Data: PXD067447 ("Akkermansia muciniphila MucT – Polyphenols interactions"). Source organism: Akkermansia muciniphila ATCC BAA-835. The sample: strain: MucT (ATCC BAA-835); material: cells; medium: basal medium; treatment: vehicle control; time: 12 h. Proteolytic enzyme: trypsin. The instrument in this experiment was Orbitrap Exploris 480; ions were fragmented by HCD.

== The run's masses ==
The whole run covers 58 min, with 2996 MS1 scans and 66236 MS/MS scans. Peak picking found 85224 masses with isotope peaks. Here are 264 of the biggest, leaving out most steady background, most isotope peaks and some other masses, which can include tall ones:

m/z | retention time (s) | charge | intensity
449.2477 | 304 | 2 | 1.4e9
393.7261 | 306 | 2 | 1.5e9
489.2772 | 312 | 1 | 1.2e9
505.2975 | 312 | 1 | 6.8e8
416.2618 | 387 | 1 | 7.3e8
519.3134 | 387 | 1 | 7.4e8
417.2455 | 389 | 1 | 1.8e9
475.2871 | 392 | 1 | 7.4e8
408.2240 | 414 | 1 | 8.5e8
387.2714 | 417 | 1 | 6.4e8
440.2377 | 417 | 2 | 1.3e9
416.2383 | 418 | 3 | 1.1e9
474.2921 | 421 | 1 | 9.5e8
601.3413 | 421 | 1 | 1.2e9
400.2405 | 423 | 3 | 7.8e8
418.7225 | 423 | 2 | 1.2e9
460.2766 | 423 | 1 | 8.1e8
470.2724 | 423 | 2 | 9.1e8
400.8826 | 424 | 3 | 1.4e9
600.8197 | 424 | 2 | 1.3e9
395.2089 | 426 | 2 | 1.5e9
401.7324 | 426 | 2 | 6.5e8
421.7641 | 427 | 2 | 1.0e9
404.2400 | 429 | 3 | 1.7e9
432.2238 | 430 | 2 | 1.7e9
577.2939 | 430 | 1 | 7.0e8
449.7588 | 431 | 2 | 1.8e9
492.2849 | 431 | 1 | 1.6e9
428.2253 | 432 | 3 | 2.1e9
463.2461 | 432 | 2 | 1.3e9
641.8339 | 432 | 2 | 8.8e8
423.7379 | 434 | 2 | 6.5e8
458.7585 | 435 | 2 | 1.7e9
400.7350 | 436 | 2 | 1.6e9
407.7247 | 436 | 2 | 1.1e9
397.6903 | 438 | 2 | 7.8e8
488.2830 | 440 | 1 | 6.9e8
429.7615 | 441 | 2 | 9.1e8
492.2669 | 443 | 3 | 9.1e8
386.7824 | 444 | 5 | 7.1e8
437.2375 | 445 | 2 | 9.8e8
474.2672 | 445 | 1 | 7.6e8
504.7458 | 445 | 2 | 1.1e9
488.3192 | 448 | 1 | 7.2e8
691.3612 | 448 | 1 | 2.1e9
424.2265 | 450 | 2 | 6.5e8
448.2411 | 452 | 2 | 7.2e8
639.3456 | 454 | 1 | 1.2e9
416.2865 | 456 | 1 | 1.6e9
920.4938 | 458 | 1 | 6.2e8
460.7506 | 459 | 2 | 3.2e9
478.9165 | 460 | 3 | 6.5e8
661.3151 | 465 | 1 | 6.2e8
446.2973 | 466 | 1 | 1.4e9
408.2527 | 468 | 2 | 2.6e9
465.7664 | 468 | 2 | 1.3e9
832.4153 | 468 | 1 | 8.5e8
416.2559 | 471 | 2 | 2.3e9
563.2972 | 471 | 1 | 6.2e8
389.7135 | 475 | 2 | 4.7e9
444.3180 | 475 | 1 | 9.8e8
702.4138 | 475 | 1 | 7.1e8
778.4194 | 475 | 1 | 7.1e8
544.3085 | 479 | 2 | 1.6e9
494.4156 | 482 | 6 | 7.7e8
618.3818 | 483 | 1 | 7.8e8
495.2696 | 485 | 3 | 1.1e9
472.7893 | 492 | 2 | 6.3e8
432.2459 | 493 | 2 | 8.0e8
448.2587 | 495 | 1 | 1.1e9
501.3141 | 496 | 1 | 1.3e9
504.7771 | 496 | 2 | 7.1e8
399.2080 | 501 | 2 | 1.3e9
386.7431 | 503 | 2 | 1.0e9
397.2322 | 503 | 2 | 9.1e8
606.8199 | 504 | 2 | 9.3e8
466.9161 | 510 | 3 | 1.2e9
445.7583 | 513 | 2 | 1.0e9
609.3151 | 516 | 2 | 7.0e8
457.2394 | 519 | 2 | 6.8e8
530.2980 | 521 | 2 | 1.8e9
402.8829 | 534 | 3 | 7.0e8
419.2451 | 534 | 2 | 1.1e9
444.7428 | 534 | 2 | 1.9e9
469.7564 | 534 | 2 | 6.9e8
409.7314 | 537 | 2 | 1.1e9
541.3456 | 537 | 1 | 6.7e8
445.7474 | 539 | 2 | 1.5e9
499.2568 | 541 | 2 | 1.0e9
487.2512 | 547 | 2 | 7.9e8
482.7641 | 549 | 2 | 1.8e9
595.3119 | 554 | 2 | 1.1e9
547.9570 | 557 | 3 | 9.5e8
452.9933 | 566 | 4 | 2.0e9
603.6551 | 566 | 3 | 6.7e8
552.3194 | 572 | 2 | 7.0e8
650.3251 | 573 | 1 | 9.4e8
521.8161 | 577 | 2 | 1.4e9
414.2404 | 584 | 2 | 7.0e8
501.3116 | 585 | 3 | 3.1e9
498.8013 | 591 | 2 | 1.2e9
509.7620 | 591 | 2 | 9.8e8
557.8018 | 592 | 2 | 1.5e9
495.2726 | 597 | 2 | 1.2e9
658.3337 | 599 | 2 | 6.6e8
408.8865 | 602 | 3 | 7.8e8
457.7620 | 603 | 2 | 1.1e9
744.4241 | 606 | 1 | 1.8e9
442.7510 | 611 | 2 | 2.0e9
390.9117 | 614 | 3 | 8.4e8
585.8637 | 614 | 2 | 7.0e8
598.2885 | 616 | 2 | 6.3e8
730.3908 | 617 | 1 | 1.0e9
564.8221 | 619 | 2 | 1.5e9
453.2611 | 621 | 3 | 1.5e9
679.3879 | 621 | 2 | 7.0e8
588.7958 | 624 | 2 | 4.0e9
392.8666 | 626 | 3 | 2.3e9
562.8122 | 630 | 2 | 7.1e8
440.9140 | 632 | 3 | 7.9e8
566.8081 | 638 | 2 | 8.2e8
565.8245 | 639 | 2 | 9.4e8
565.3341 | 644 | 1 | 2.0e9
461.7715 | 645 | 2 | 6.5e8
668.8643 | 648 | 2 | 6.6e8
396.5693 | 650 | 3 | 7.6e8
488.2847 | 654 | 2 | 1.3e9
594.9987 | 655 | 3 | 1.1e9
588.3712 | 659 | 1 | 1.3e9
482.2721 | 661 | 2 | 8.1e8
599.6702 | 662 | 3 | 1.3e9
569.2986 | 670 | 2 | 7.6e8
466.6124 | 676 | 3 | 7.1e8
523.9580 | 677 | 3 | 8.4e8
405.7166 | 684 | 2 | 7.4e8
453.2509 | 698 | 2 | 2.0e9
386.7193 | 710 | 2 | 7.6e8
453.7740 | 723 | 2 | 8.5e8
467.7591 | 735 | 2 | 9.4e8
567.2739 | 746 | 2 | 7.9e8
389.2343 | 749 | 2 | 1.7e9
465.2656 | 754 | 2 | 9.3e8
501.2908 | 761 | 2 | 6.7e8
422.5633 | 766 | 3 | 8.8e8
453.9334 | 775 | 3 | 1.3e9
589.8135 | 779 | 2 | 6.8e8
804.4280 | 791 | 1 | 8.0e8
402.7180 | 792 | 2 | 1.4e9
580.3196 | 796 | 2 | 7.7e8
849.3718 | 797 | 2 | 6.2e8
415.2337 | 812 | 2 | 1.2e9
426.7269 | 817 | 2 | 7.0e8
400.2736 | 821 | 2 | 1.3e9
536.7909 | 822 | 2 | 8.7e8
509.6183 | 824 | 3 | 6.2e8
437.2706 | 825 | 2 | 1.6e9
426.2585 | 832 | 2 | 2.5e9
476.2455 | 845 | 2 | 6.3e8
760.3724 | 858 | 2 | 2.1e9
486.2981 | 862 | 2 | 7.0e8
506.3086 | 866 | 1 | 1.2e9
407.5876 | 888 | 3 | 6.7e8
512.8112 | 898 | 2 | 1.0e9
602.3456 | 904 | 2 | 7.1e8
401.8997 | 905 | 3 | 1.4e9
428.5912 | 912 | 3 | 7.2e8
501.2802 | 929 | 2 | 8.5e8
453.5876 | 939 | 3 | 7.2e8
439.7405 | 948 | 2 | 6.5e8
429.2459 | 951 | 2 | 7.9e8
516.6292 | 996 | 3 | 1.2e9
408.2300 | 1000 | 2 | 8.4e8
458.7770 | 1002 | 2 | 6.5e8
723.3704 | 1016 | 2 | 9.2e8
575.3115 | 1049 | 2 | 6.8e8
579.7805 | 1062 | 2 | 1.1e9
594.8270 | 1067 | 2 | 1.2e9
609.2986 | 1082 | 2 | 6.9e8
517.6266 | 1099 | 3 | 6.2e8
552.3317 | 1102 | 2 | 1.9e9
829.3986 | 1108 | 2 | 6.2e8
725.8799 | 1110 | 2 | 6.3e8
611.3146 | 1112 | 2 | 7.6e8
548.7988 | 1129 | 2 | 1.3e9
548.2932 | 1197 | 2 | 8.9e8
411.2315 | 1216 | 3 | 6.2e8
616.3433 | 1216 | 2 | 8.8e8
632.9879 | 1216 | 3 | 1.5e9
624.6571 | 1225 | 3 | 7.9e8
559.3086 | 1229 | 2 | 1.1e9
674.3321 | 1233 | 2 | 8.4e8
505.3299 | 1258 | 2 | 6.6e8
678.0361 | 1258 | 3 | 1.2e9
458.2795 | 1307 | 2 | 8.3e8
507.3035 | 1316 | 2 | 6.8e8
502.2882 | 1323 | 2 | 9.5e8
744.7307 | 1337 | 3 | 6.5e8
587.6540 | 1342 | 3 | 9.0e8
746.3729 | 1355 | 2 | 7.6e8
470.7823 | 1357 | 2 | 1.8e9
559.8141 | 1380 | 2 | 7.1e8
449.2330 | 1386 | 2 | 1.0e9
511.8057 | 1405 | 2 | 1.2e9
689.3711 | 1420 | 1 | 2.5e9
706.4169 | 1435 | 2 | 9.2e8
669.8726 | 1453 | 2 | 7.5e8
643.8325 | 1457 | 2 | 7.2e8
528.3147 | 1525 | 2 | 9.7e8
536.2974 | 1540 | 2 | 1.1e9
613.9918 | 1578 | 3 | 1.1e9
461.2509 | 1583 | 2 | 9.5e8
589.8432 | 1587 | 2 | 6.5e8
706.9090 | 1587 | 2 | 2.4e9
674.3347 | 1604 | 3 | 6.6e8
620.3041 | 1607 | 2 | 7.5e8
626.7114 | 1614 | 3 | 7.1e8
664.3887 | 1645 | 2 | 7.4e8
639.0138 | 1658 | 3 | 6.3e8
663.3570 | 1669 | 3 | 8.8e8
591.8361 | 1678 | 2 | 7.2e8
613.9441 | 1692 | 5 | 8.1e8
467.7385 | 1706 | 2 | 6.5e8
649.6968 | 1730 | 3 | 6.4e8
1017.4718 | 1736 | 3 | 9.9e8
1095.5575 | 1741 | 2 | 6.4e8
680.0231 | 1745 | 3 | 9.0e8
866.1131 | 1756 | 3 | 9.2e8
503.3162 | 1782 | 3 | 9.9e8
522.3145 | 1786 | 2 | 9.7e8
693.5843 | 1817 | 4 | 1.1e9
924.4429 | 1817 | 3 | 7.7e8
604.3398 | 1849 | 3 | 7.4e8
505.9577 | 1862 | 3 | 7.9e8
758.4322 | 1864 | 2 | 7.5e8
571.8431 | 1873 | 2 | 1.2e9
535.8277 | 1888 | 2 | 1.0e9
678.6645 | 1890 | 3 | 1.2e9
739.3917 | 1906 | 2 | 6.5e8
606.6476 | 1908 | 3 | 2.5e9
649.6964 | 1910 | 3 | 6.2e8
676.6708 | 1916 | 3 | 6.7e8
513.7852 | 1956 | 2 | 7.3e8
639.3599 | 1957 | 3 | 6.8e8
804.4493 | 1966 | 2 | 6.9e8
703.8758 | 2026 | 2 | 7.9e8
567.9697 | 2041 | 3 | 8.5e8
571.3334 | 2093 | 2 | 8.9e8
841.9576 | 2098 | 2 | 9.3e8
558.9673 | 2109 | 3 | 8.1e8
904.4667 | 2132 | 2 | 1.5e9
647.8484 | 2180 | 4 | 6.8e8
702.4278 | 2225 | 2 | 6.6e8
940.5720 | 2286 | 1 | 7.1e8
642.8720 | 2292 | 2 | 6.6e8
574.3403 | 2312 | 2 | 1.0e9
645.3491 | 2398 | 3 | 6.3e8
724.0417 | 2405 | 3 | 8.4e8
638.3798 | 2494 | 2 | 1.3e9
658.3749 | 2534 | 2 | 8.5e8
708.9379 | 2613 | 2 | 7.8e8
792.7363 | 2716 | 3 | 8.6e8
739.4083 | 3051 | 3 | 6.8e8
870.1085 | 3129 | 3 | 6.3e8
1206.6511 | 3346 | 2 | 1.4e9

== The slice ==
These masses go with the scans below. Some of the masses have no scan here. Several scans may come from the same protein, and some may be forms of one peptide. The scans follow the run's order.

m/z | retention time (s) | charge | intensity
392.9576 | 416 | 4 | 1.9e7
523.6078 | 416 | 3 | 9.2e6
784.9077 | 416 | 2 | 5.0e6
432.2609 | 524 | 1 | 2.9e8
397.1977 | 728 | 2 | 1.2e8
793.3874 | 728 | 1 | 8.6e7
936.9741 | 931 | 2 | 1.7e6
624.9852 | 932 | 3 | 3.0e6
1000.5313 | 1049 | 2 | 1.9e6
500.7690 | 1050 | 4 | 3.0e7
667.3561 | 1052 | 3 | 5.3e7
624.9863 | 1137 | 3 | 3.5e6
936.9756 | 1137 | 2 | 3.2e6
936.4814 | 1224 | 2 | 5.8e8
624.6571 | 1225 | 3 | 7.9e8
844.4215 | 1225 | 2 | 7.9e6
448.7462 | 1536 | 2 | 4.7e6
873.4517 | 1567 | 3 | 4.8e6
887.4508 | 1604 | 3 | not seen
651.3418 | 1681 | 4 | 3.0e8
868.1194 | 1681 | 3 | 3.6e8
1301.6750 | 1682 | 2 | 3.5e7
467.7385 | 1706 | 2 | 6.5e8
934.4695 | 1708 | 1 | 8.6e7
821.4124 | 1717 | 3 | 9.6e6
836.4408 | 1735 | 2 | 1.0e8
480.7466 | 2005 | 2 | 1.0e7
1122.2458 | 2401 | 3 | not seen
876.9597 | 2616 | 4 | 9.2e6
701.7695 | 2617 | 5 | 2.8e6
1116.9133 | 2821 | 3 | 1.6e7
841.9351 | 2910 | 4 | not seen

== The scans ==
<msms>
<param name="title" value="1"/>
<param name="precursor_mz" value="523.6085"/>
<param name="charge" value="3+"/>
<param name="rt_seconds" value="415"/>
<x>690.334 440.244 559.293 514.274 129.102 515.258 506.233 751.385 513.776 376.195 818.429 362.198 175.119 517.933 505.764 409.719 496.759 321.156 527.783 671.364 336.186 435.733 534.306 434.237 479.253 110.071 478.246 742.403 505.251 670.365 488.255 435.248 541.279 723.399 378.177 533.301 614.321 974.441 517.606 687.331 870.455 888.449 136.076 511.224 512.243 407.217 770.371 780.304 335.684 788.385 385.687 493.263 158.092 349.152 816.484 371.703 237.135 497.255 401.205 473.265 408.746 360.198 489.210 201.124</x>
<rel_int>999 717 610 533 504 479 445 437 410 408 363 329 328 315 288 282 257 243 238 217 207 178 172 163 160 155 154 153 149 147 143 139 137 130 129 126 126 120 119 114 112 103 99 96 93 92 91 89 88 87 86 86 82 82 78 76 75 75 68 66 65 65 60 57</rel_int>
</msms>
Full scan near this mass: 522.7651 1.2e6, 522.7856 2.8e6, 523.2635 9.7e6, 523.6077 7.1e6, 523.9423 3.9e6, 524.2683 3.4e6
Identified fragments:
175.119 → y1+
360.198 → y3+
488.255 → y4+
559.293 → y5+
690.334 → y6+
818.429 → y7+
409.719 → y7++
478.246 → y8++
527.783 → y9++
515.258 → b4+
614.321 → b5+
751.385 → b6+
376.195 → b6++
440.244 → b7++
505.764 → b8++
541.279 → b9++
158.092 → y1-NH3+
401.205 → y7-NH3++
496.759 → b8-H2O++
517.606 → prec-H2O+++
517.933 → prec-NH3+++
237.135 → int(VH)
110.071 → imm. H
Sequence: KRDDVHKMAQANR
Estimated probability: 99%
Source protein: Small ribosomal subunit protein uS7 (rpsG, B2UMU3)
Probably co-isolated: SSGAAHVASTR, charge 2, m/z 522.26; its peaks: y4+ 434.237, b6+ 511.224, y5+ 533.301, y6+ 670.365

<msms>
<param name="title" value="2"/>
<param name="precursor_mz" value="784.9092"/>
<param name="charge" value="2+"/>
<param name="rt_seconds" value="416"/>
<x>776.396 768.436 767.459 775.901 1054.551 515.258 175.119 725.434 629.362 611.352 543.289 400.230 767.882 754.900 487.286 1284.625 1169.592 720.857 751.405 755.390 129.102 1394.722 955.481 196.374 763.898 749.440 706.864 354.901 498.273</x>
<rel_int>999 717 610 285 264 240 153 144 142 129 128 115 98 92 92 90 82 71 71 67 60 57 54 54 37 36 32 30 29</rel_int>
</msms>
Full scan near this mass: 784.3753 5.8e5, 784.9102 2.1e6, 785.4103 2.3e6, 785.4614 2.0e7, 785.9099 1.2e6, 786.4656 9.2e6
Identified fragments:
175.119 → y1+
955.481 → y8+
1054.551 → y9+
1169.592 → y10+
1284.625 → y11+
720.857 → y12++
400.230 → b3+
515.258 → b4+
1394.722 → b12+
775.901 → prec-H2O++
776.396 → prec-NH3++
Sequence: KRDDVHKMAQANR
Estimated probability: 99%
Source protein: Small ribosomal subunit protein uS7 (rpsG, B2UMU3)

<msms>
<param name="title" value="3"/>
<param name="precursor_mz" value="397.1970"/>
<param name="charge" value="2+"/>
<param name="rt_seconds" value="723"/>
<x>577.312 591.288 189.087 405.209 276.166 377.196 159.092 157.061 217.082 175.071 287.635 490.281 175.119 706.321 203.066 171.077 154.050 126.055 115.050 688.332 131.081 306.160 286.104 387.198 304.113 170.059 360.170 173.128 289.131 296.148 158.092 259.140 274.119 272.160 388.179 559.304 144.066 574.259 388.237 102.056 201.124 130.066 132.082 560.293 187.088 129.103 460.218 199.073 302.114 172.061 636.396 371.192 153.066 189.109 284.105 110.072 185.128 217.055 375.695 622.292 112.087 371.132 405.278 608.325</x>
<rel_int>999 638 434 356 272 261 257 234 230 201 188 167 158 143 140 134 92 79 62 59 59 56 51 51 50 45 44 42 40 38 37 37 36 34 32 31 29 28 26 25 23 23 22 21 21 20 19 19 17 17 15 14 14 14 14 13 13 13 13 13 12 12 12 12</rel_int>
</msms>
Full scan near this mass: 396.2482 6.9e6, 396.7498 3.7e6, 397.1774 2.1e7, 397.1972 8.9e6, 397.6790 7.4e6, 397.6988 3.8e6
Identified fragments:
175.119 → y1+
306.160 → y2+
377.196 → y3+
490.281 → y4+
577.312 → y5+
217.082 → b2+
304.113 → b3+
158.092 → y1-NH3+
289.131 → y2-NH3+
360.170 → y3-NH3+
559.304 → y5-H2O+
199.073 → b2-H2O+
286.104 → b3-H2O+
189.087 → a2+
173.128 → int(SL-CO)
185.128 → int(LA)
201.124 → int(SL)
272.160 → int(SLA)
102.056 → imm. E
112.087 → imm. R-NH3
Sequence: SESLAMR
Estimated probability: 90%
Source protein: Small ribosomal subunit protein uS7 (rpsG, B2UMU3)

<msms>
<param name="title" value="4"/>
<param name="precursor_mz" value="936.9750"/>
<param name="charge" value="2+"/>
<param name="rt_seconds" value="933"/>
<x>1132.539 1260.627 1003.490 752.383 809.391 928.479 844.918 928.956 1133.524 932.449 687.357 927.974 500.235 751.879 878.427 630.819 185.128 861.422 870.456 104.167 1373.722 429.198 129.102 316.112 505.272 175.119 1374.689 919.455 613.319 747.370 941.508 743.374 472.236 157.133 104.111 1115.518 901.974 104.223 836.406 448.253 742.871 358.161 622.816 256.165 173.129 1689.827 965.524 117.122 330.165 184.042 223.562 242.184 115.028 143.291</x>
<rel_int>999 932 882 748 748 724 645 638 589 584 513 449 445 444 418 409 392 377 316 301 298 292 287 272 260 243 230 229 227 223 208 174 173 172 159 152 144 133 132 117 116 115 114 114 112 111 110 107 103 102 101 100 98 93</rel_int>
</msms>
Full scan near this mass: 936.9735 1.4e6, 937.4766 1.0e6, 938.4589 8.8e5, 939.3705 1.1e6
Identified fragments:
175.119 → y1+
448.253 → y4+
505.272 → y5+
747.370 → y7+
861.422 → y8+
932.449 → y9+
1003.490 → y10+
1132.539 → y11+
1260.627 → y12+
630.819 → y12++
1373.722 → y13+
687.357 → y13++
751.879 → y14++
809.391 → y15++
844.918 → y16++
185.128 → b2+
256.165 → b3+
500.235 → b5+
613.319 → b6+
870.456 → b8+
1115.518 → y11-NH3+
742.871 → y14-H2O++
743.374 → y14-NH3++
836.406 → y16-NH3++
157.133 → a2+
472.236 → a5+
927.974 → prec-H2O++
242.184 → int(IK)
316.112 → int(AN(deam)E)
358.161 → int(N(deam)EI)
429.198 → int(LAN(deam)E)
752.383 → y14++ 13C
928.479 → prec-H2O++ 13C
Sequence: ALAN(deam)EIKEAANNQGSSVR
Estimated probability: 98%
Source protein: Small ribosomal subunit protein uS7 (rpsG, B2UMU3)

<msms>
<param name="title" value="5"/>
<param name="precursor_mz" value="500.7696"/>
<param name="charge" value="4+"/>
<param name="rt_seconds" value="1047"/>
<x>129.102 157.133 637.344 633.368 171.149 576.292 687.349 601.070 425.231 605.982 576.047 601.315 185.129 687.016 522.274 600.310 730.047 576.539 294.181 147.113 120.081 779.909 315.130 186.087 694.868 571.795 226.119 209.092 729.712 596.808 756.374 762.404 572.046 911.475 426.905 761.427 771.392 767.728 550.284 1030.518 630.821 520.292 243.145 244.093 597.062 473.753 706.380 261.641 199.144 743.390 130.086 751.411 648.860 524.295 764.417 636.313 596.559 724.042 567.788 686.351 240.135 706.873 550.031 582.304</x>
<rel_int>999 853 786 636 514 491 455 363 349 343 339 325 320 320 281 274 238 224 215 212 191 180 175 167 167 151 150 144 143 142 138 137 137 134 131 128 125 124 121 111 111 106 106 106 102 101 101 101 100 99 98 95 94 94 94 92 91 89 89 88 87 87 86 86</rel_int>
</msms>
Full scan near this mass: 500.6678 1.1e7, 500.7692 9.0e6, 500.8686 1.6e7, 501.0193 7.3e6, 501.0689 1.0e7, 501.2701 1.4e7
Identified fragments:
147.113 → y1+
633.368 → y6+
761.427 → y7+
630.821 → y12++
694.868 → y13++
751.411 → y14++
582.304 → y16+++
605.982 → y17+++
185.129 → b2+
756.374 → b15++
129.102 → y1-H2O+
130.086 → y1-NH3+
686.351 → y13-NH3++
157.133 → a2+
315.130 → int(ANE)
Sequence: ALANEIKEAANNQGSSVRK
Estimated probability: 99%
Source protein: Small ribosomal subunit protein uS7 (rpsG, B2UMU3)

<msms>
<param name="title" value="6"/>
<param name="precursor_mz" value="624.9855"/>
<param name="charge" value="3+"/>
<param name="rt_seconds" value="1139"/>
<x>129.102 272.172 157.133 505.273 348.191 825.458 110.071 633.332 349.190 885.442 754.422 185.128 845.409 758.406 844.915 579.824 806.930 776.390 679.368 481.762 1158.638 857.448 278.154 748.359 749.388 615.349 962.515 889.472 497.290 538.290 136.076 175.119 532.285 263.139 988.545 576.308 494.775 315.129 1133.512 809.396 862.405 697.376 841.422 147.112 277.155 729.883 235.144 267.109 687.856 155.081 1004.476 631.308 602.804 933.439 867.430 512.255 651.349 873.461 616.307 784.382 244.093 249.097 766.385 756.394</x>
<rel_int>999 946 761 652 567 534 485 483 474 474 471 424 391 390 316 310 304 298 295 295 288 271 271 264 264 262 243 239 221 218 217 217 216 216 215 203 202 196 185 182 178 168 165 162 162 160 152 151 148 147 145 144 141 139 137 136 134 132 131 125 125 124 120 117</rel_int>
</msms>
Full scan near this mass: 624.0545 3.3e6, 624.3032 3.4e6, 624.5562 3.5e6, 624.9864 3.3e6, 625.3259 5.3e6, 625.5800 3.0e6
Same neutral mass as scan 4, in a different charge state, but 3 min later. A modification may sit on another residue here, which would move the fragments between the two sites. Recurring here: that scan's b2+, y1+, y5+, y15++ and y16++.
Identified fragments:
175.119 → y1+
505.273 → y5+
633.332 → y6+
748.359 → y7+
862.405 → y8+
933.439 → y9+
1004.476 → y10+
1133.512 → y11+
631.308 → y12++
687.856 → y13++
809.396 → y15++
844.915 → y16++
185.128 → b2+
616.307 → y6-NH3+
157.133 → a2+
315.129 → int(ANE)
845.409 → y16++ 13C
Sequence: ALANEIKEAANN(deam)QGSSVR
Estimated probability: 98%
Source protein: Small ribosomal subunit protein uS7 (rpsG, B2UMU3)

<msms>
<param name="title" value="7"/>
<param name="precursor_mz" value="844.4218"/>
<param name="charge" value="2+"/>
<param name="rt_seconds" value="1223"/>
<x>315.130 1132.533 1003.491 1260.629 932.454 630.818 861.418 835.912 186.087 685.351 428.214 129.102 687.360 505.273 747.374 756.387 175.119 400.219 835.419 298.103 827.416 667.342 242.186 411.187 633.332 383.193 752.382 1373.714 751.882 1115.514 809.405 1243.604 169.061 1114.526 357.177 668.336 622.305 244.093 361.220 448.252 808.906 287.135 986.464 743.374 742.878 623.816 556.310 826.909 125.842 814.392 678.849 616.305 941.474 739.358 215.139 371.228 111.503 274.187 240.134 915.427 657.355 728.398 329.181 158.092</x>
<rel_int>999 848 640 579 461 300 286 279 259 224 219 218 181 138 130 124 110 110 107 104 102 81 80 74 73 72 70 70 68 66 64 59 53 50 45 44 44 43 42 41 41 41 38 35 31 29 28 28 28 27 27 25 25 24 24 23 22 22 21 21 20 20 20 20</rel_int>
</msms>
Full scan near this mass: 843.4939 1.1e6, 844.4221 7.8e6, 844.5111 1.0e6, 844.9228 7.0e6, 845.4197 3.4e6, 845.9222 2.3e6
Compared with scan 6, this peptide measures about 185.11 Da lighter. Shared peaks include scan 6's y1+, y5+ and y6+.
Identified fragments:
175.119 → y1+
274.187 → y2+
361.220 → y3+
448.252 → y4+
505.273 → y5+
633.332 → y6+
747.374 → y7+
861.418 → y8+
932.454 → y9+
1003.491 → y10+
1132.533 → y11+
1260.629 → y12+
630.818 → y12++
1373.714 → y13+
687.360 → y13++
751.882 → y14++
808.906 → y15++
186.087 → b2+
315.130 → b3+
428.214 → b4+
556.310 → b5+
685.351 → b6+
756.387 → b7+
941.474 → b9+
616.305 → y6-NH3+
915.427 → y9-NH3+
986.464 → y10-NH3+
1114.526 → y11-H2O+
1115.514 → y11-NH3+
1243.604 → y12-NH3+
622.305 → y12-NH3++
678.849 → y13-NH3++
742.878 → y14-H2O++
743.374 → y14-NH3++
169.061 → b2-NH3+
298.103 → b3-NH3+
411.187 → b4-NH3+
667.342 → b6-H2O+
739.358 → b7-NH3+
158.092 → a2+
287.135 → a3+
400.219 → a4+
657.355 → a6+
728.398 → a7+
835.419 → prec-H2O++
835.912 → prec-NH3++
242.186 → int(IK)
244.093 → int(NE)
329.181 → int(KEA)
357.177 → int(NEI)
371.228 → int(EIK)
752.382 → y14++ 13C
809.405 → y15++ 13C
Sequence: ANEIKEAANNQGSSVR
Estimated probability: 99%
Source protein: Small ribosomal subunit protein uS7 (rpsG, B2UMU3)

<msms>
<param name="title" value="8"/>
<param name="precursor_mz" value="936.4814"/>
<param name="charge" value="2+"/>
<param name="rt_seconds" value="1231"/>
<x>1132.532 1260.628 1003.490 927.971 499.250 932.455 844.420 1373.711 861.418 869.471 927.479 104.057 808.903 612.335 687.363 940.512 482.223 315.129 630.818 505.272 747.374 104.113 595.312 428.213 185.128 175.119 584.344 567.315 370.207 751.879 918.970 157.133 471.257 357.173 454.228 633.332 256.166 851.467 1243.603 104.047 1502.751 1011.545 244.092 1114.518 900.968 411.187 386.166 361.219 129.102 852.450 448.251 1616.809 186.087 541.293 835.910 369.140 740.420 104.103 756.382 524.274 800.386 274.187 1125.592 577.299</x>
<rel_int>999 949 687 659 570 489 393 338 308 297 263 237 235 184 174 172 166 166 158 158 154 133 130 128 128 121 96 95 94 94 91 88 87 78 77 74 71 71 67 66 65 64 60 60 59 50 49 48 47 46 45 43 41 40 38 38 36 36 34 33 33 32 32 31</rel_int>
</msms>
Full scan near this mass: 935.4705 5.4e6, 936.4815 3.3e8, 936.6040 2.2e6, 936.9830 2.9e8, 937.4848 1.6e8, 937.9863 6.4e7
Relative to scan 6, the neutral mass is about 0.99 Da lighter. Recurring here: scan 6's b2+, y1+, y5+ and y6+. Shifted by that mass: that scan's y7+ to 747.374, y8+ to 861.418, y9+ to 932.455, y10+ to 1003.490, y11+ to 1132.532.
Identified fragments:
175.119 → y1+
274.187 → y2+
361.219 → y3+
448.251 → y4+
505.272 → y5+
633.332 → y6+
747.374 → y7+
861.418 → y8+
932.455 → y9+
1003.490 → y10+
1132.532 → y11+
1260.628 → y12+
630.818 → y12++
1373.711 → y13+
687.363 → y13++
1502.751 → y14+
751.879 → y14++
1616.809 → y15+
808.903 → y15++
844.420 → y16++
900.968 → y17++
185.128 → b2+
256.166 → b3+
370.207 → b4+
499.250 → b5+
612.335 → b6+
869.471 → b8+
940.512 → b9+
1011.545 → b10+
1125.592 → b11+
756.382 → b15++
1114.518 → y11-H2O+
1243.603 → y12-NH3+
800.386 → y15-NH3++
835.910 → y16-NH3++
482.223 → b5-NH3+
595.312 → b6-NH3+
851.467 → b8-H2O+
852.450 → b8-NH3+
157.133 → a2+
471.257 → a5+
927.479 → prec-H2O++
927.971 → prec-NH3++
186.087 → int(AN)
244.092 → int(NE)
315.129 → int(ANE)
357.173 → int(NEI)
386.166 → int(EAAN)
428.213 → int(LANE)
Sequence: ALANEIKEAANNQGSSVR
Estimated probability: 99%
Source protein: Small ribosomal subunit protein uS7 (rpsG, B2UMU3)

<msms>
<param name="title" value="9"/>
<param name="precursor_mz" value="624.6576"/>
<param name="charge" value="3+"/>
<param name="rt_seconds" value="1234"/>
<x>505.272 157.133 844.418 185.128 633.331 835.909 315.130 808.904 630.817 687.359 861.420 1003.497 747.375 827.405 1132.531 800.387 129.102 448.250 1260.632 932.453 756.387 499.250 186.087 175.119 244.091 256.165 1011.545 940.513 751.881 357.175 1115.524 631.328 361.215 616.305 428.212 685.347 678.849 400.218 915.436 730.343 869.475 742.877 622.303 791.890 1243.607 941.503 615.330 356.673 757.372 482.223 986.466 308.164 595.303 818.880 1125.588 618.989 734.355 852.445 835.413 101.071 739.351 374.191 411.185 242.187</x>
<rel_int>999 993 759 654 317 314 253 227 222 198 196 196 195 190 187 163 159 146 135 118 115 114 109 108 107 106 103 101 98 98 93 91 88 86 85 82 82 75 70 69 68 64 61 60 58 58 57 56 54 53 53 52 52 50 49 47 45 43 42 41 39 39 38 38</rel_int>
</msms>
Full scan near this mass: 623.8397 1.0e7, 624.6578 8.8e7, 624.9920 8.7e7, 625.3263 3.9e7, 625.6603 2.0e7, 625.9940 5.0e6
The same neutral mass as scan 8, in a different charge state and at about the same time. Recurring here: that scan's y10+, y11+, y12+, y12++, y13++, y14++, y15++ and y16++.
Identified fragments:
175.119 → y1+
361.215 → y3+
448.250 → y4+
505.272 → y5+
633.331 → y6+
747.375 → y7+
374.191 → y7++
861.420 → y8+
932.453 → y9+
1003.497 → y10+
1132.531 → y11+
1260.632 → y12+
630.817 → y12++
687.359 → y13++
751.881 → y14++
808.904 → y15++
844.418 → y16++
185.128 → b2+
256.165 → b3+
499.250 → b5+
869.475 → b8+
940.513 → b9+
1011.545 → b10+
1125.588 → b11+
616.305 → y6-NH3+
308.164 → y6-H2O++
730.343 → y7-NH3+
915.436 → y9-NH3+
986.466 → y10-NH3+
1243.607 → y12-NH3+
622.303 → y12-NH3++
678.849 → y13-NH3++
742.877 → y14-H2O++
800.387 → y15-NH3++
835.413 → y16-H2O++
835.909 → y16-NH3++
482.223 → b5-NH3+
595.303 → b6-NH3+
852.445 → b8-NH3+
157.133 → a2+
186.087 → int(AN)
242.187 → int(IK)
244.091 → int(NE)
315.130 → int(ANE)
357.175 → int(NEI)
400.218 → int(KEAA)
428.212 → int(LANE)
101.071 → imm. Q
Sequence: ALANEIKEAANNQGSSVR
Estimated probability: 99%
Source protein: Small ribosomal subunit protein uS7 (rpsG, B2UMU3)

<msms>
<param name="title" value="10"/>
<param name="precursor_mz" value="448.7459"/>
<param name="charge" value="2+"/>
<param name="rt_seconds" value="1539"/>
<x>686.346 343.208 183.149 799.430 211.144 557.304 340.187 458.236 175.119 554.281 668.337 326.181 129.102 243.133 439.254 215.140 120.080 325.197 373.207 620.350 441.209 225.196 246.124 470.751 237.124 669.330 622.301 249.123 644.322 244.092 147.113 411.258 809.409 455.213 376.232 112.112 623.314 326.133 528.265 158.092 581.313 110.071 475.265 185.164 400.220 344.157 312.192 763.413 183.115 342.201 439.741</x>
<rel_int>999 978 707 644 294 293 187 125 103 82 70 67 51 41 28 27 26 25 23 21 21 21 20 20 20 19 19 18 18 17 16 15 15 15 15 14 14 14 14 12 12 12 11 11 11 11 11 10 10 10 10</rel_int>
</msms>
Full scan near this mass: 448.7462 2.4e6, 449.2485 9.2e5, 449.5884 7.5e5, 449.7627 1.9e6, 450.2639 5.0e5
Identified fragments:
175.119 → y1+
343.208 → y3+
458.236 → y4+
557.304 → y5+
686.346 → y6+
799.430 → y7+
400.220 → y7++
211.144 → b2+
340.187 → b3+
439.254 → b4+
554.281 → b5+
158.092 → y1-NH3+
325.197 → y3-H2O+
326.181 → y3-NH3+
441.209 → y4-NH3+
668.337 → y6-H2O+
183.149 → a2+
312.192 → a3+
411.258 → a4+
439.741 → prec-H2O++
215.140 → int(LE-CO)
243.133 → int(LE)
342.201 → int(LEV)
Sequence: PLEVDPAR
Estimated probability: 99%
Source protein: Small ribosomal subunit protein uS7 (rpsG, B2UMU3)

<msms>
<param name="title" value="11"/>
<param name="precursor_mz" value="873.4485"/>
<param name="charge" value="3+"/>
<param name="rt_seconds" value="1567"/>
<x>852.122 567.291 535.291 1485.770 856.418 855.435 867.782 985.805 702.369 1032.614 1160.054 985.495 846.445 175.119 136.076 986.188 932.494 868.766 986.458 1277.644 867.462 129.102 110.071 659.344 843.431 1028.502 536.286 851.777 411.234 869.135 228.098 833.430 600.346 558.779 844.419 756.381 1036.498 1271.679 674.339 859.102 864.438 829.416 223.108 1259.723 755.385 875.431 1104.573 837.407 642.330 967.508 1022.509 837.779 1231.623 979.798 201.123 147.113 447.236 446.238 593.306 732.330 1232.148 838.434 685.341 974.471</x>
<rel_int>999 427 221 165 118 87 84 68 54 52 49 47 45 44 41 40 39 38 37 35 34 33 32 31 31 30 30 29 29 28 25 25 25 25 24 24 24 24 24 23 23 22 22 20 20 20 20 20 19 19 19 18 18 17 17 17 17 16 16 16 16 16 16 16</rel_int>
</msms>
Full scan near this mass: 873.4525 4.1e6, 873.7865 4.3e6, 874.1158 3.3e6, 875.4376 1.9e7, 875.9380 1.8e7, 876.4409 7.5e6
Identified fragments:
175.119 → y1+
593.306 → y5+
567.291 → y10++
674.339 → y12++
1231.623 → y23++
833.430 → b8+
932.494 → b9+
1271.679 → b12+
1485.770 → b14+
535.291 → y10-CH4SO++
558.779 → y10-NH3++
1104.573 → b21-H2O++
852.122 → prec-CH4SO+++
867.782 → prec-NH3+++
136.076 → imm. Y
Sequence: RVGGATYQVPLEVDPARSESLAM(ox)R
Estimated probability: 90%
Source protein: Small ribosomal subunit protein uS7 (rpsG, B2UMU3)

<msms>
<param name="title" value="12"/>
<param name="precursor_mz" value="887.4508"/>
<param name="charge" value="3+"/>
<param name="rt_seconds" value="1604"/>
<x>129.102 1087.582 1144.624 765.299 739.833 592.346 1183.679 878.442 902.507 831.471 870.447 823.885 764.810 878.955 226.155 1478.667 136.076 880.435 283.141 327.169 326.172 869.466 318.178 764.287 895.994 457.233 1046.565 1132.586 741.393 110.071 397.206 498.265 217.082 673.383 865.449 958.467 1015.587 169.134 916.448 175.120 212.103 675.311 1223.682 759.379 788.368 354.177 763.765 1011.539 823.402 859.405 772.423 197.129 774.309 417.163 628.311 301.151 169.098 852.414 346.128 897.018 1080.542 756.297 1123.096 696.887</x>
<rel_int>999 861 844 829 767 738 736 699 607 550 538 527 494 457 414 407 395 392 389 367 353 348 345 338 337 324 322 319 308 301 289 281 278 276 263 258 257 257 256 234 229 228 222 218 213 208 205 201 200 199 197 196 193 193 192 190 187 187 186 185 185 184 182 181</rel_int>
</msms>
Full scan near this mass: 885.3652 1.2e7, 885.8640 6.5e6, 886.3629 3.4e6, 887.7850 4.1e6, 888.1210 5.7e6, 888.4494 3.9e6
Identified fragments: -
Sequence: unassigned

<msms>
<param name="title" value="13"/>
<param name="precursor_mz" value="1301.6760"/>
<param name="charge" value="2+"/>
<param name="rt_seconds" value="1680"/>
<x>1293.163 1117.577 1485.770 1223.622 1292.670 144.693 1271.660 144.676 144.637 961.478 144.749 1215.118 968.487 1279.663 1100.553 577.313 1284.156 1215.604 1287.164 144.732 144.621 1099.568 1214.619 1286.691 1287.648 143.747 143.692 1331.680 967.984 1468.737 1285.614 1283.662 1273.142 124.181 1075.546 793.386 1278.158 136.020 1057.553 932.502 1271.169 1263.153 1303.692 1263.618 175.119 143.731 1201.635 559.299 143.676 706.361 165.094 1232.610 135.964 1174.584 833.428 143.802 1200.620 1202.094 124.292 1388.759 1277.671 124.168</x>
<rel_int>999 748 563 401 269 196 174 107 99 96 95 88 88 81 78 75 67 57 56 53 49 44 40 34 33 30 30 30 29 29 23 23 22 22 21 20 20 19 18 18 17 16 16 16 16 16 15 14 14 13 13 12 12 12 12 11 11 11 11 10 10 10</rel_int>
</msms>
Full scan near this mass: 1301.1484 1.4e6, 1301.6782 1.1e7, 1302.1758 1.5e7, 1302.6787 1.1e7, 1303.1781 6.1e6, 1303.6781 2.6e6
Compared with scan 11, this peptide measures about 15.99 Da lighter. Shared peaks include scan 11's b8+, b9+, b12+, b14+ and y1+. Moved by the same mass, divided by the ion's charge: scan 11's y5+ to 577.313, y23++ to 1223.622.
Identified fragments:
175.119 → y1+
577.313 → y5+
706.361 → y6+
793.386 → y7+
1117.577 → y10+
1232.610 → y11+
1331.680 → y12+
1223.622 → y23++
833.428 → b8+
932.502 → b9+
1271.660 → b12+
1485.770 → b14+
1214.619 → b23++
559.299 → y5-H2O+
1099.568 → y10-H2O+
1100.553 → y10-NH3+
1215.118 → y23-NH3++
1468.737 → b14-NH3+
1292.670 → prec-H2O++
1293.163 → prec-NH3++
Sequence: RVGGATYQVPLEVDPARSESLAMR
Estimated probability: 90%
Source protein: Small ribosomal subunit protein uS7 (rpsG, B2UMU3)

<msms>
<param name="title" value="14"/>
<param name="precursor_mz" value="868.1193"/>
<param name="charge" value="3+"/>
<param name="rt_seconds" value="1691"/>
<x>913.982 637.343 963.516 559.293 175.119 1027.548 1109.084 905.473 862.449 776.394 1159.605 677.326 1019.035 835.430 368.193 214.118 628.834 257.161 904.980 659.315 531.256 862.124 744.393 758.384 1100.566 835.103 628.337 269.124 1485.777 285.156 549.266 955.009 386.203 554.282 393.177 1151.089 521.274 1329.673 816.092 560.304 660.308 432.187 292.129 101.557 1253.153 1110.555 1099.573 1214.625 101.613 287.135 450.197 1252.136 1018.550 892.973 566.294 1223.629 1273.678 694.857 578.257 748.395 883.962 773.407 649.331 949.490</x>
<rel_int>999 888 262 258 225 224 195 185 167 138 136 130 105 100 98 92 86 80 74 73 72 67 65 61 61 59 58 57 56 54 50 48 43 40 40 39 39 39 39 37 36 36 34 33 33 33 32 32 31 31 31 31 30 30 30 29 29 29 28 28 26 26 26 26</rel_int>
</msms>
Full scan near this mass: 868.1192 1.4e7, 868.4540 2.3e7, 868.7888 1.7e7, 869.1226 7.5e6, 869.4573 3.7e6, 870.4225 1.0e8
Identified fragments: -
Sequence: not identified

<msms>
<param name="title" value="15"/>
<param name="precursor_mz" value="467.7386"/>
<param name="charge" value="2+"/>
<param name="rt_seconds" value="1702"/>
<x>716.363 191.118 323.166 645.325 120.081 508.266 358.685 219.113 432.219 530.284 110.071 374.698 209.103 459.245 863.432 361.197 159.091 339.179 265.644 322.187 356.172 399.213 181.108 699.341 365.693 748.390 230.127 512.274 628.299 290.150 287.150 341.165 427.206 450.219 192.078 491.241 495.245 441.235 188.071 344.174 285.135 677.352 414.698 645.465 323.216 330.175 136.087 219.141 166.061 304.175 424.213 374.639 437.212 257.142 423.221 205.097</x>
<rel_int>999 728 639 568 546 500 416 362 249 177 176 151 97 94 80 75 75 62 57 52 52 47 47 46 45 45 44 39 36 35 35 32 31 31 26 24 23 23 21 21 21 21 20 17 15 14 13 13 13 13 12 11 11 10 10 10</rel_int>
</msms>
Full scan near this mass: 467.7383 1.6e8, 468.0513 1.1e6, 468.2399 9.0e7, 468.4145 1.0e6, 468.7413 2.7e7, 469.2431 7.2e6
Identified fragments:
205.097 → y1+
361.197 → y2+
508.266 → y3+
645.325 → y4+
323.166 → y4++
716.363 → y5+
358.685 → y5++
863.432 → y6+
432.219 → y6++
219.113 → b2+
290.150 → b3+
427.206 → b4+
365.693 → b6++
344.174 → y2-NH3+
491.241 → y3-NH3+
628.299 → y4-NH3+
699.341 → y5-NH3+
191.118 → a2+
399.213 → a4+
181.108 → int(AH-CO)
209.103 → int(AH)
285.135 → int(HF)
304.175 → int(FR)
356.172 → int(FAH)
441.235 → int(HFR)
512.274 → int(AHFR)
110.071 → imm. H
120.081 → imm. F
159.091 → imm. W
Sequence: AFAHFRW
Estimated probability: 99%
Source protein: Small ribosomal subunit protein uS7 (rpsG, B2UMU3)

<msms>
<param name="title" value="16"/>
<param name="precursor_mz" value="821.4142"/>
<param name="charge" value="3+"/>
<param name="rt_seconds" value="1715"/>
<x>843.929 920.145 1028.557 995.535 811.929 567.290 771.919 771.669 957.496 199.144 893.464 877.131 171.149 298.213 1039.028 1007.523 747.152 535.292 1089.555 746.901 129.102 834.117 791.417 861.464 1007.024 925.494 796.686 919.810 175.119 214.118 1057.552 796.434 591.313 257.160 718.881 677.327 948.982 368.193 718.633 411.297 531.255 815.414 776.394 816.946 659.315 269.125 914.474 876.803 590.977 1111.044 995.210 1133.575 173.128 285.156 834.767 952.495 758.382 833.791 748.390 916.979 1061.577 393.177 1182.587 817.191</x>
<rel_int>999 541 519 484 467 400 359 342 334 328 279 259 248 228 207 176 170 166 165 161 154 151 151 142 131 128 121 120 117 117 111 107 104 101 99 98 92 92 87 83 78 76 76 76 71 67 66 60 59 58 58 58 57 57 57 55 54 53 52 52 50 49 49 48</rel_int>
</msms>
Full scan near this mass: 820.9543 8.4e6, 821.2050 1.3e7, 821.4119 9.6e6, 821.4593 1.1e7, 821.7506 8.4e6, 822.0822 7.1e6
Against scan 11, this peptide measures about 156.10 Da lighter. Shared peaks include scan 11's y1+ and y10++. Shifted by that mass: that scan's b8+ to 677.327 (b7+ here), b9+ to 776.394 (b8+ here).
Identified fragments:
175.119 → y1+
1133.575 → y10+
567.290 → y10++
843.929 → y15++
893.464 → y16++
957.496 → y17++
1039.028 → y18++
1089.555 → y19++
214.118 → b3+
285.156 → b4+
677.327 → b7+
776.394 → b8+
535.292 → y10-CH4SO++
811.929 → y15-CH4SO++
861.464 → y16-CH4SO++
925.494 → y17-CH4SO++
948.982 → y17-NH3++
1007.024 → y18-CH4SO++
1057.552 → y19-CH4SO++
368.193 → b5-H2O+
531.255 → b6-H2O+
659.315 → b7-H2O+
758.382 → b8-H2O+
129.102 → a2+
257.160 → a4+
815.414 → prec-H2O+++
393.177 → int(TYQ)
1007.523 → y18-CH4SO++ 13C
Sequence: VGGATYQVPLEVDPARSESLAM(ox)R
Estimated probability: 90%
Source protein: Small ribosomal subunit protein uS7 (rpsG, B2UMU3)

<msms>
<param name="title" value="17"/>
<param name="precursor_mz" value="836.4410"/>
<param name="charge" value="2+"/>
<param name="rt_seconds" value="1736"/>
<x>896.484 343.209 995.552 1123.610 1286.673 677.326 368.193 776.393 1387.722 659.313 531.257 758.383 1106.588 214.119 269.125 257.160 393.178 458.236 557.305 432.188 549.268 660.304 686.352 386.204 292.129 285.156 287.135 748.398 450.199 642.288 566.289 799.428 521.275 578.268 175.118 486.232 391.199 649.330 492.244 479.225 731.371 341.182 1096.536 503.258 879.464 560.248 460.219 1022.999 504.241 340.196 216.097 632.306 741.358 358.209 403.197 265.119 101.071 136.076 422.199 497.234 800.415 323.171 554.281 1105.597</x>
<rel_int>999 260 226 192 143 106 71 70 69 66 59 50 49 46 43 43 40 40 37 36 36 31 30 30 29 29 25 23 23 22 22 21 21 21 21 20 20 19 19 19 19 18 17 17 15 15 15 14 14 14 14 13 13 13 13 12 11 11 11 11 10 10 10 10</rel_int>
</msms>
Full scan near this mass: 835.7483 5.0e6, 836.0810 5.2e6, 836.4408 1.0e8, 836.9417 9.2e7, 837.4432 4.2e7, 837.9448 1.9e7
Compared with scan 10, the neutral mass is about 775.39 Da heavier. Shared peaks include scan 10's y1+, y3+, y4+, y5+, y6+ and y7+.
Identified fragments:
175.118 → y1+
343.209 → y3+
458.236 → y4+
557.305 → y5+
686.352 → y6+
799.428 → y7+
896.484 → y8+
995.552 → y9+
1123.610 → y10+
1286.673 → y11+
1387.722 → y12+
214.119 → b3+
285.156 → b4+
386.204 → b5+
549.268 → b6+
677.326 → b7+
776.393 → b8+
879.464 → y8-NH3+
1105.597 → y10-H2O+
1106.588 → y10-NH3+
368.193 → b5-H2O+
531.257 → b6-H2O+
659.313 → b7-H2O+
660.304 → b7-NH3+
257.160 → a4+
358.209 → a5+
521.275 → a6+
649.330 → a7+
748.398 → a8+
265.119 → int(TY)
287.135 → int(GGAT)
292.129 → int(YQ)
391.199 → int(YQV)
393.178 → int(TYQ)
492.244 → int(TYQV)
554.281 → int(PLEVD)
101.071 → imm. Q
136.076 → imm. Y
Sequence: VGGATYQVPLEVDPAR
Estimated probability: 99%
Source protein: Small ribosomal subunit protein uS7 (rpsG, B2UMU3)

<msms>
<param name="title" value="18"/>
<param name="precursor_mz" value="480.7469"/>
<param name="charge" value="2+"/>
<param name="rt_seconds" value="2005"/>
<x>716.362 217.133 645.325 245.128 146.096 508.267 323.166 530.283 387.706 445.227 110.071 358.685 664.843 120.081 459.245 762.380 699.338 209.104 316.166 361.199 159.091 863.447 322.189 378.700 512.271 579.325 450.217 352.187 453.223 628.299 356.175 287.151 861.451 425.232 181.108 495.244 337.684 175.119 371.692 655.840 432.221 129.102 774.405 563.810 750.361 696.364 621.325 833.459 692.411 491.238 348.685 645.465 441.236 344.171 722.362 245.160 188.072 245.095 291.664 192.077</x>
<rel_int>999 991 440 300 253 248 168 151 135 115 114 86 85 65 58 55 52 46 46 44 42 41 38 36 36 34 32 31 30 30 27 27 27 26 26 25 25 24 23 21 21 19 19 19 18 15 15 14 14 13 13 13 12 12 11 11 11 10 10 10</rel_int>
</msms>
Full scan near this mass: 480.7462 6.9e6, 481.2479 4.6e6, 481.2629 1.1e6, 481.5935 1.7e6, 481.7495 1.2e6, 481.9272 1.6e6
Compared with scan 15, this peptide measures about 26.02 Da heavier. Shared peaks include scan 15's y2+, y3+, y4+, y4++, y5+, y5++ and y6++. Moved by the same mass, divided by the ion's charge: that scan's b2+ to 245.128, b3+ to 316.166, b4+ to 453.223, b6++ to 378.700.
Identified fragments:
361.199 → y2+
508.267 → y3+
645.325 → y4+
323.166 → y4++
716.362 → y5+
358.685 → y5++
432.221 → y6++
245.128 → b2+
316.166 → b3+
453.223 → b4+
378.700 → b6++
344.171 → y2-NH3+
491.238 → y3-NH3+
628.299 → y4-NH3+
699.338 → y5-NH3+
217.133 → a2+
425.232 → a4+
181.108 → int(AH-CO)
209.104 → int(AH)
441.236 → int(HFR)
512.271 → int(AHFR)
110.071 → imm. H
120.081 → imm. F
159.091 → imm. W
Sequence: (+26)-AFAHFRW
Estimated probability: 80%
Close rivals: none of these (20%)
Source protein: Small ribosomal subunit protein uS7 (rpsG, B2UMU3), if the peptide is right

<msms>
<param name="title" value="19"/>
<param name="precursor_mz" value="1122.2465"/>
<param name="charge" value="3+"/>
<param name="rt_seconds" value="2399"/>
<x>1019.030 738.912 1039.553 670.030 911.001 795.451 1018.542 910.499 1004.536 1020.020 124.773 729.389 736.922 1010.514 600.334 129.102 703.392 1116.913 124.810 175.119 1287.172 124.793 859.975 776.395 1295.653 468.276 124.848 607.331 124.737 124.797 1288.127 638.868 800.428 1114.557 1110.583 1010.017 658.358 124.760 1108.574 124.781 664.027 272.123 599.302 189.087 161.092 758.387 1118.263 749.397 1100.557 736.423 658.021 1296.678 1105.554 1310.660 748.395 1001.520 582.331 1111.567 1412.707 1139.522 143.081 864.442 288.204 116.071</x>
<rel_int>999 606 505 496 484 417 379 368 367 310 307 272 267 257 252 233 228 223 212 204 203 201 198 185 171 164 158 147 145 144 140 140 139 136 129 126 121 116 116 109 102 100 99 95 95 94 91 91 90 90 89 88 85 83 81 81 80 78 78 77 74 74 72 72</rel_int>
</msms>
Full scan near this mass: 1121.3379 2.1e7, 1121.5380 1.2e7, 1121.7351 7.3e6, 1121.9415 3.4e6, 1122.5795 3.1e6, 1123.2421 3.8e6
Compared with scan 16, this peptide measures about 902.50 Da heavier. The peaks in common include scan 16's b8+ and y1+. Shifted by that mass, divided by the ion's charge: scan 16's y10++ to 1018.542 (y17++ here).
Identified fragments:
175.119 → y1+
1295.653 → y10+
748.395 → y12++
1018.542 → y17++
776.395 → b8+
1010.017 → y17-NH3++
758.387 → b8-H2O+
1412.707 → b26-H2O++
129.102 → a2+
1010.514 → y17-NH3++ 13C
Sequence: VGGATYQVPLEVDPARSESLAM(ox)RWIVNYAR
Estimated probability: 60%
Close rivals: none of these (40%)
Source protein: Small ribosomal subunit protein uS7 (rpsG, B2UMU3), if the peptide is right

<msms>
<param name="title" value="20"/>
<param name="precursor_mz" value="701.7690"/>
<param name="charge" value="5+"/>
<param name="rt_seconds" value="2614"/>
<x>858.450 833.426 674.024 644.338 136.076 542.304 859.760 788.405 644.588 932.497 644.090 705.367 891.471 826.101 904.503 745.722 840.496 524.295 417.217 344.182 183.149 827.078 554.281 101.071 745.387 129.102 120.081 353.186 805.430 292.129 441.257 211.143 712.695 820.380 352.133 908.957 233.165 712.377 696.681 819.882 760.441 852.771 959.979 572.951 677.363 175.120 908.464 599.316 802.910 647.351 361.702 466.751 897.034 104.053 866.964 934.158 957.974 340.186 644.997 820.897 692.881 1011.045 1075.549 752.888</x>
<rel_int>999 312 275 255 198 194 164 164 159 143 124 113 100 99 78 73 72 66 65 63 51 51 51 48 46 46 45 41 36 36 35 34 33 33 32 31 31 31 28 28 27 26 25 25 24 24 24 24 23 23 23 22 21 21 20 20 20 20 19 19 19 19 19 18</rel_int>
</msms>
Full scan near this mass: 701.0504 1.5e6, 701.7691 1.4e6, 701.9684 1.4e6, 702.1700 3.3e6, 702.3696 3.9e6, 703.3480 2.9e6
Relative to scan 13, the neutral mass is about 902.47 Da heavier. Shared peaks include that scan's b8+, b9+ and y1+.
Identified fragments:
175.120 → y1+
674.024 → y17+++
745.387 → y19+++
788.405 → y20+++
826.101 → y21+++
858.450 → y22+++
891.471 → y23+++
934.158 → y24+++
441.257 → b5+
542.304 → b6+
705.367 → b7+
353.186 → b7++
833.426 → b8+
417.217 → b8++
932.497 → b9+
466.751 → b9++
120.081 → b2-NH3++
524.295 → b6-H2O+
344.182 → b7-H2O++
677.363 → b13-NH3++
805.430 → a8+
904.503 → a9+
183.149 → int(PL-CO)
211.143 → int(PL)
292.129 → int(YQ)
340.186 → int(PLE)
554.281 → int(PLEVD)
101.071 → imm. Q
104.053 → imm. M
136.076 → imm. Y
745.722 → y19+++ 13C
Sequence: RVGGATYQVPLEVDPARSESLAMRWIVNYAR
Estimated probability: 90%
Source protein: Small ribosomal subunit protein uS7 (rpsG, B2UMU3)

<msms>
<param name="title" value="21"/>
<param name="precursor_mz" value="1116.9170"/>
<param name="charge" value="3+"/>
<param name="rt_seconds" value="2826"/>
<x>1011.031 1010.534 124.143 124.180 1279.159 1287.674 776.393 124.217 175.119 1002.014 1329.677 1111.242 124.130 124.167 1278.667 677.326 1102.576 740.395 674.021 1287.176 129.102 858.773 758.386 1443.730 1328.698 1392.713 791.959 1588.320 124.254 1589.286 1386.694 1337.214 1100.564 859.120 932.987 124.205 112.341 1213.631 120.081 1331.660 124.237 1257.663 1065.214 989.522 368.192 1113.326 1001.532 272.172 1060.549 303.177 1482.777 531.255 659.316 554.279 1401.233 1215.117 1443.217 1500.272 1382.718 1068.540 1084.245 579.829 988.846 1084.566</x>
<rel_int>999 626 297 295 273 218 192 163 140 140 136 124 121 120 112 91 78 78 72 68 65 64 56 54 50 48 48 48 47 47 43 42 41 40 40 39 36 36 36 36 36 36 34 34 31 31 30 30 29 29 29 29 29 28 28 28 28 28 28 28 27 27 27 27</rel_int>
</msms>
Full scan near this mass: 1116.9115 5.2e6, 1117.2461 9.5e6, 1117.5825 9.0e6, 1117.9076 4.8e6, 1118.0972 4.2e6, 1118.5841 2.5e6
Compared with scan 17, the neutral mass is about 1676.86 Da heavier. Shared peaks include scan 17's b7+, b8+ and y1+.
Identified fragments:
175.119 → y1+
740.395 → y12++
1010.534 → y17++
1287.176 → y22++
677.326 → b7+
776.393 → b8+
1329.677 → b13+
1001.532 → y17-H2O++
1002.014 → y17-NH3++
1278.667 → y22-NH3++
1588.320 → y28-NH3++
368.192 → b5-H2O+
531.255 → b6-H2O+
659.316 → b7-H2O+
758.386 → b8-H2O+
129.102 → a2+
1111.242 → prec-NH3+++
554.279 → int(PLEVD)
1011.031 → y17++ 13C
1279.159 → y22-NH3++ 13C
Sequence: VGGATYQVPLEVDPARSESLAMRWIVNYAR
Estimated probability: 60%
Close rivals: none of these (40%)
Source protein: Small ribosomal subunit protein uS7 (rpsG, B2UMU3), if the peptide is right

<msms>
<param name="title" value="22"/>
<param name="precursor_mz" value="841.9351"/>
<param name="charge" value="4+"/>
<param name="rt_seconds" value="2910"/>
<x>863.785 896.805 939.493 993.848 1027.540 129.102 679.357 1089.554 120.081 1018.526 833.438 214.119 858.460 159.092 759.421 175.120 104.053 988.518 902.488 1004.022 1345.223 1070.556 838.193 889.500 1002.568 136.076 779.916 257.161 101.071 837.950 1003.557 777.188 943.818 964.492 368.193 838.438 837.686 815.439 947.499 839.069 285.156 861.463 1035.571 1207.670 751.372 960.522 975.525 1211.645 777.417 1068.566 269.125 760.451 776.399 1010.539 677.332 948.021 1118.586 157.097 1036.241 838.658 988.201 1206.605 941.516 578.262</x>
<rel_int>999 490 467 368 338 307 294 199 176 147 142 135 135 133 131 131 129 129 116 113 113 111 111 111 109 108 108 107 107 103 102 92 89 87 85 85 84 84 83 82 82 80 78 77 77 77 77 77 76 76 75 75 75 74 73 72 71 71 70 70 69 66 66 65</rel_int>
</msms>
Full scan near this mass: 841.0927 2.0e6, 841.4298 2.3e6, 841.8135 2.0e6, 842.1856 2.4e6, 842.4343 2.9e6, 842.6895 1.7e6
Compared with scan 16, this peptide measures about 902.49 Da heavier. The peaks in common include that scan's b3+, b4+, b7+, b8+ and y1+. Moved by the same mass, divided by the ion's charge: that scan's y10++ to 1018.526 (y17++ here).
Identified fragments:
175.120 → y1+
1018.526 → y17++
679.357 → y17+++
863.785 → y22+++
896.805 → y23+++
939.493 → y24+++
993.848 → y25+++
1027.540 → y26+++
157.097 → b2+
214.119 → b3+
285.156 → b4+
677.332 → b7+
776.399 → b8+
368.193 → b5-H2O+
129.102 → a2+
257.161 → a4+
837.686 → prec-NH3++++
101.071 → imm. Q
104.053 → imm. M
136.076 → imm. Y
159.092 → imm. W
Sequence: VGGATYQVPLEVDPARSESLAM(ox)RWIVNYAR
Estimated probability: 90%
Source protein: Small ribosomal subunit protein uS7 (rpsG, B2UMU3)

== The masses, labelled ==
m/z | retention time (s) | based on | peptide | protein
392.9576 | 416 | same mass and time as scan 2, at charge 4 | KRDDVHKMAQANR | rpsG
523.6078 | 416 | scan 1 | KRDDVHKMAQANR | rpsG
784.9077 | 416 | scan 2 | KRDDVHKMAQANR | rpsG
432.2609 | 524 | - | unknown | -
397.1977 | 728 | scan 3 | SESLAMR | rpsG
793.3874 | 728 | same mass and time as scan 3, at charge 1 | SESLAMR | rpsG
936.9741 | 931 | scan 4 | ALAN(deam)EIKEAANNQGSSVR | rpsG
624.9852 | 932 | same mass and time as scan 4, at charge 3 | ALAN(deam)EIKEAANNQGSSVR | rpsG
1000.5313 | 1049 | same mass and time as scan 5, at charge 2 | ALANEIKEAANNQGSSVRK | rpsG
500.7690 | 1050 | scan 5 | ALANEIKEAANNQGSSVRK | rpsG
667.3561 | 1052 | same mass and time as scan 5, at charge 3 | ALANEIKEAANNQGSSVRK | rpsG
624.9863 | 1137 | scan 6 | ALANEIKEAANN(deam)QGSSVR | rpsG
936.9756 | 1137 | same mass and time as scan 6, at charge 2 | ALANEIKEAANN(deam)QGSSVR | rpsG
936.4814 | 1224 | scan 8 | ALANEIKEAANNQGSSVR | rpsG
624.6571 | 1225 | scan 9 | ALANEIKEAANNQGSSVR | rpsG
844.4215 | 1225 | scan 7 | ANEIKEAANNQGSSVR | rpsG
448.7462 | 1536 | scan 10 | PLEVDPAR | rpsG
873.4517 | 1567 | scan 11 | RVGGATYQVPLEVDPARSESLAM(ox)R | rpsG
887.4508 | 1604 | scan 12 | unknown | -
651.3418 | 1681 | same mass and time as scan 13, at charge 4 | RVGGATYQVPLEVDPARSESLAMR | rpsG
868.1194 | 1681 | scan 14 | unknown | -
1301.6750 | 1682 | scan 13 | RVGGATYQVPLEVDPARSESLAMR | rpsG
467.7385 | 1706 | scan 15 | AFAHFRW | rpsG
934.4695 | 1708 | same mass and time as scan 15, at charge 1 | AFAHFRW | rpsG
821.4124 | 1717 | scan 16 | VGGATYQVPLEVDPARSESLAM(ox)R | rpsG
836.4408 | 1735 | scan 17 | VGGATYQVPLEVDPAR | rpsG
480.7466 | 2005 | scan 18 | (+26)-AFAHFRW (uncertain) | rpsG, if the peptide is right
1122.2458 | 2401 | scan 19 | VGGATYQVPLEVDPARSESLAM(ox)RWIVNYAR (uncertain) | rpsG, if the peptide is right
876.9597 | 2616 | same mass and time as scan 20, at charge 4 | RVGGATYQVPLEVDPARSESLAMRWIVNYAR | rpsG
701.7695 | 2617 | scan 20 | RVGGATYQVPLEVDPARSESLAMRWIVNYAR | rpsG
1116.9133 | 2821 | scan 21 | VGGATYQVPLEVDPARSESLAMRWIVNYAR (uncertain) | rpsG, if the peptide is right
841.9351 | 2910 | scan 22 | VGGATYQVPLEVDPARSESLAM(ox)RWIVNYAR | rpsG

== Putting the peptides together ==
- Scans 1, 2, 3, 4, 5, 6, 7, 8, 9, 10, 11, 13, 15, 16, 17, 20 and 22: 12 peptides of Small ribosomal subunit protein uS7 (rpsG, B2UMU3). These scans cover residues 80-110 and 120-157 of its 157 residues. Scans 18, 19 and 21 may belong here too.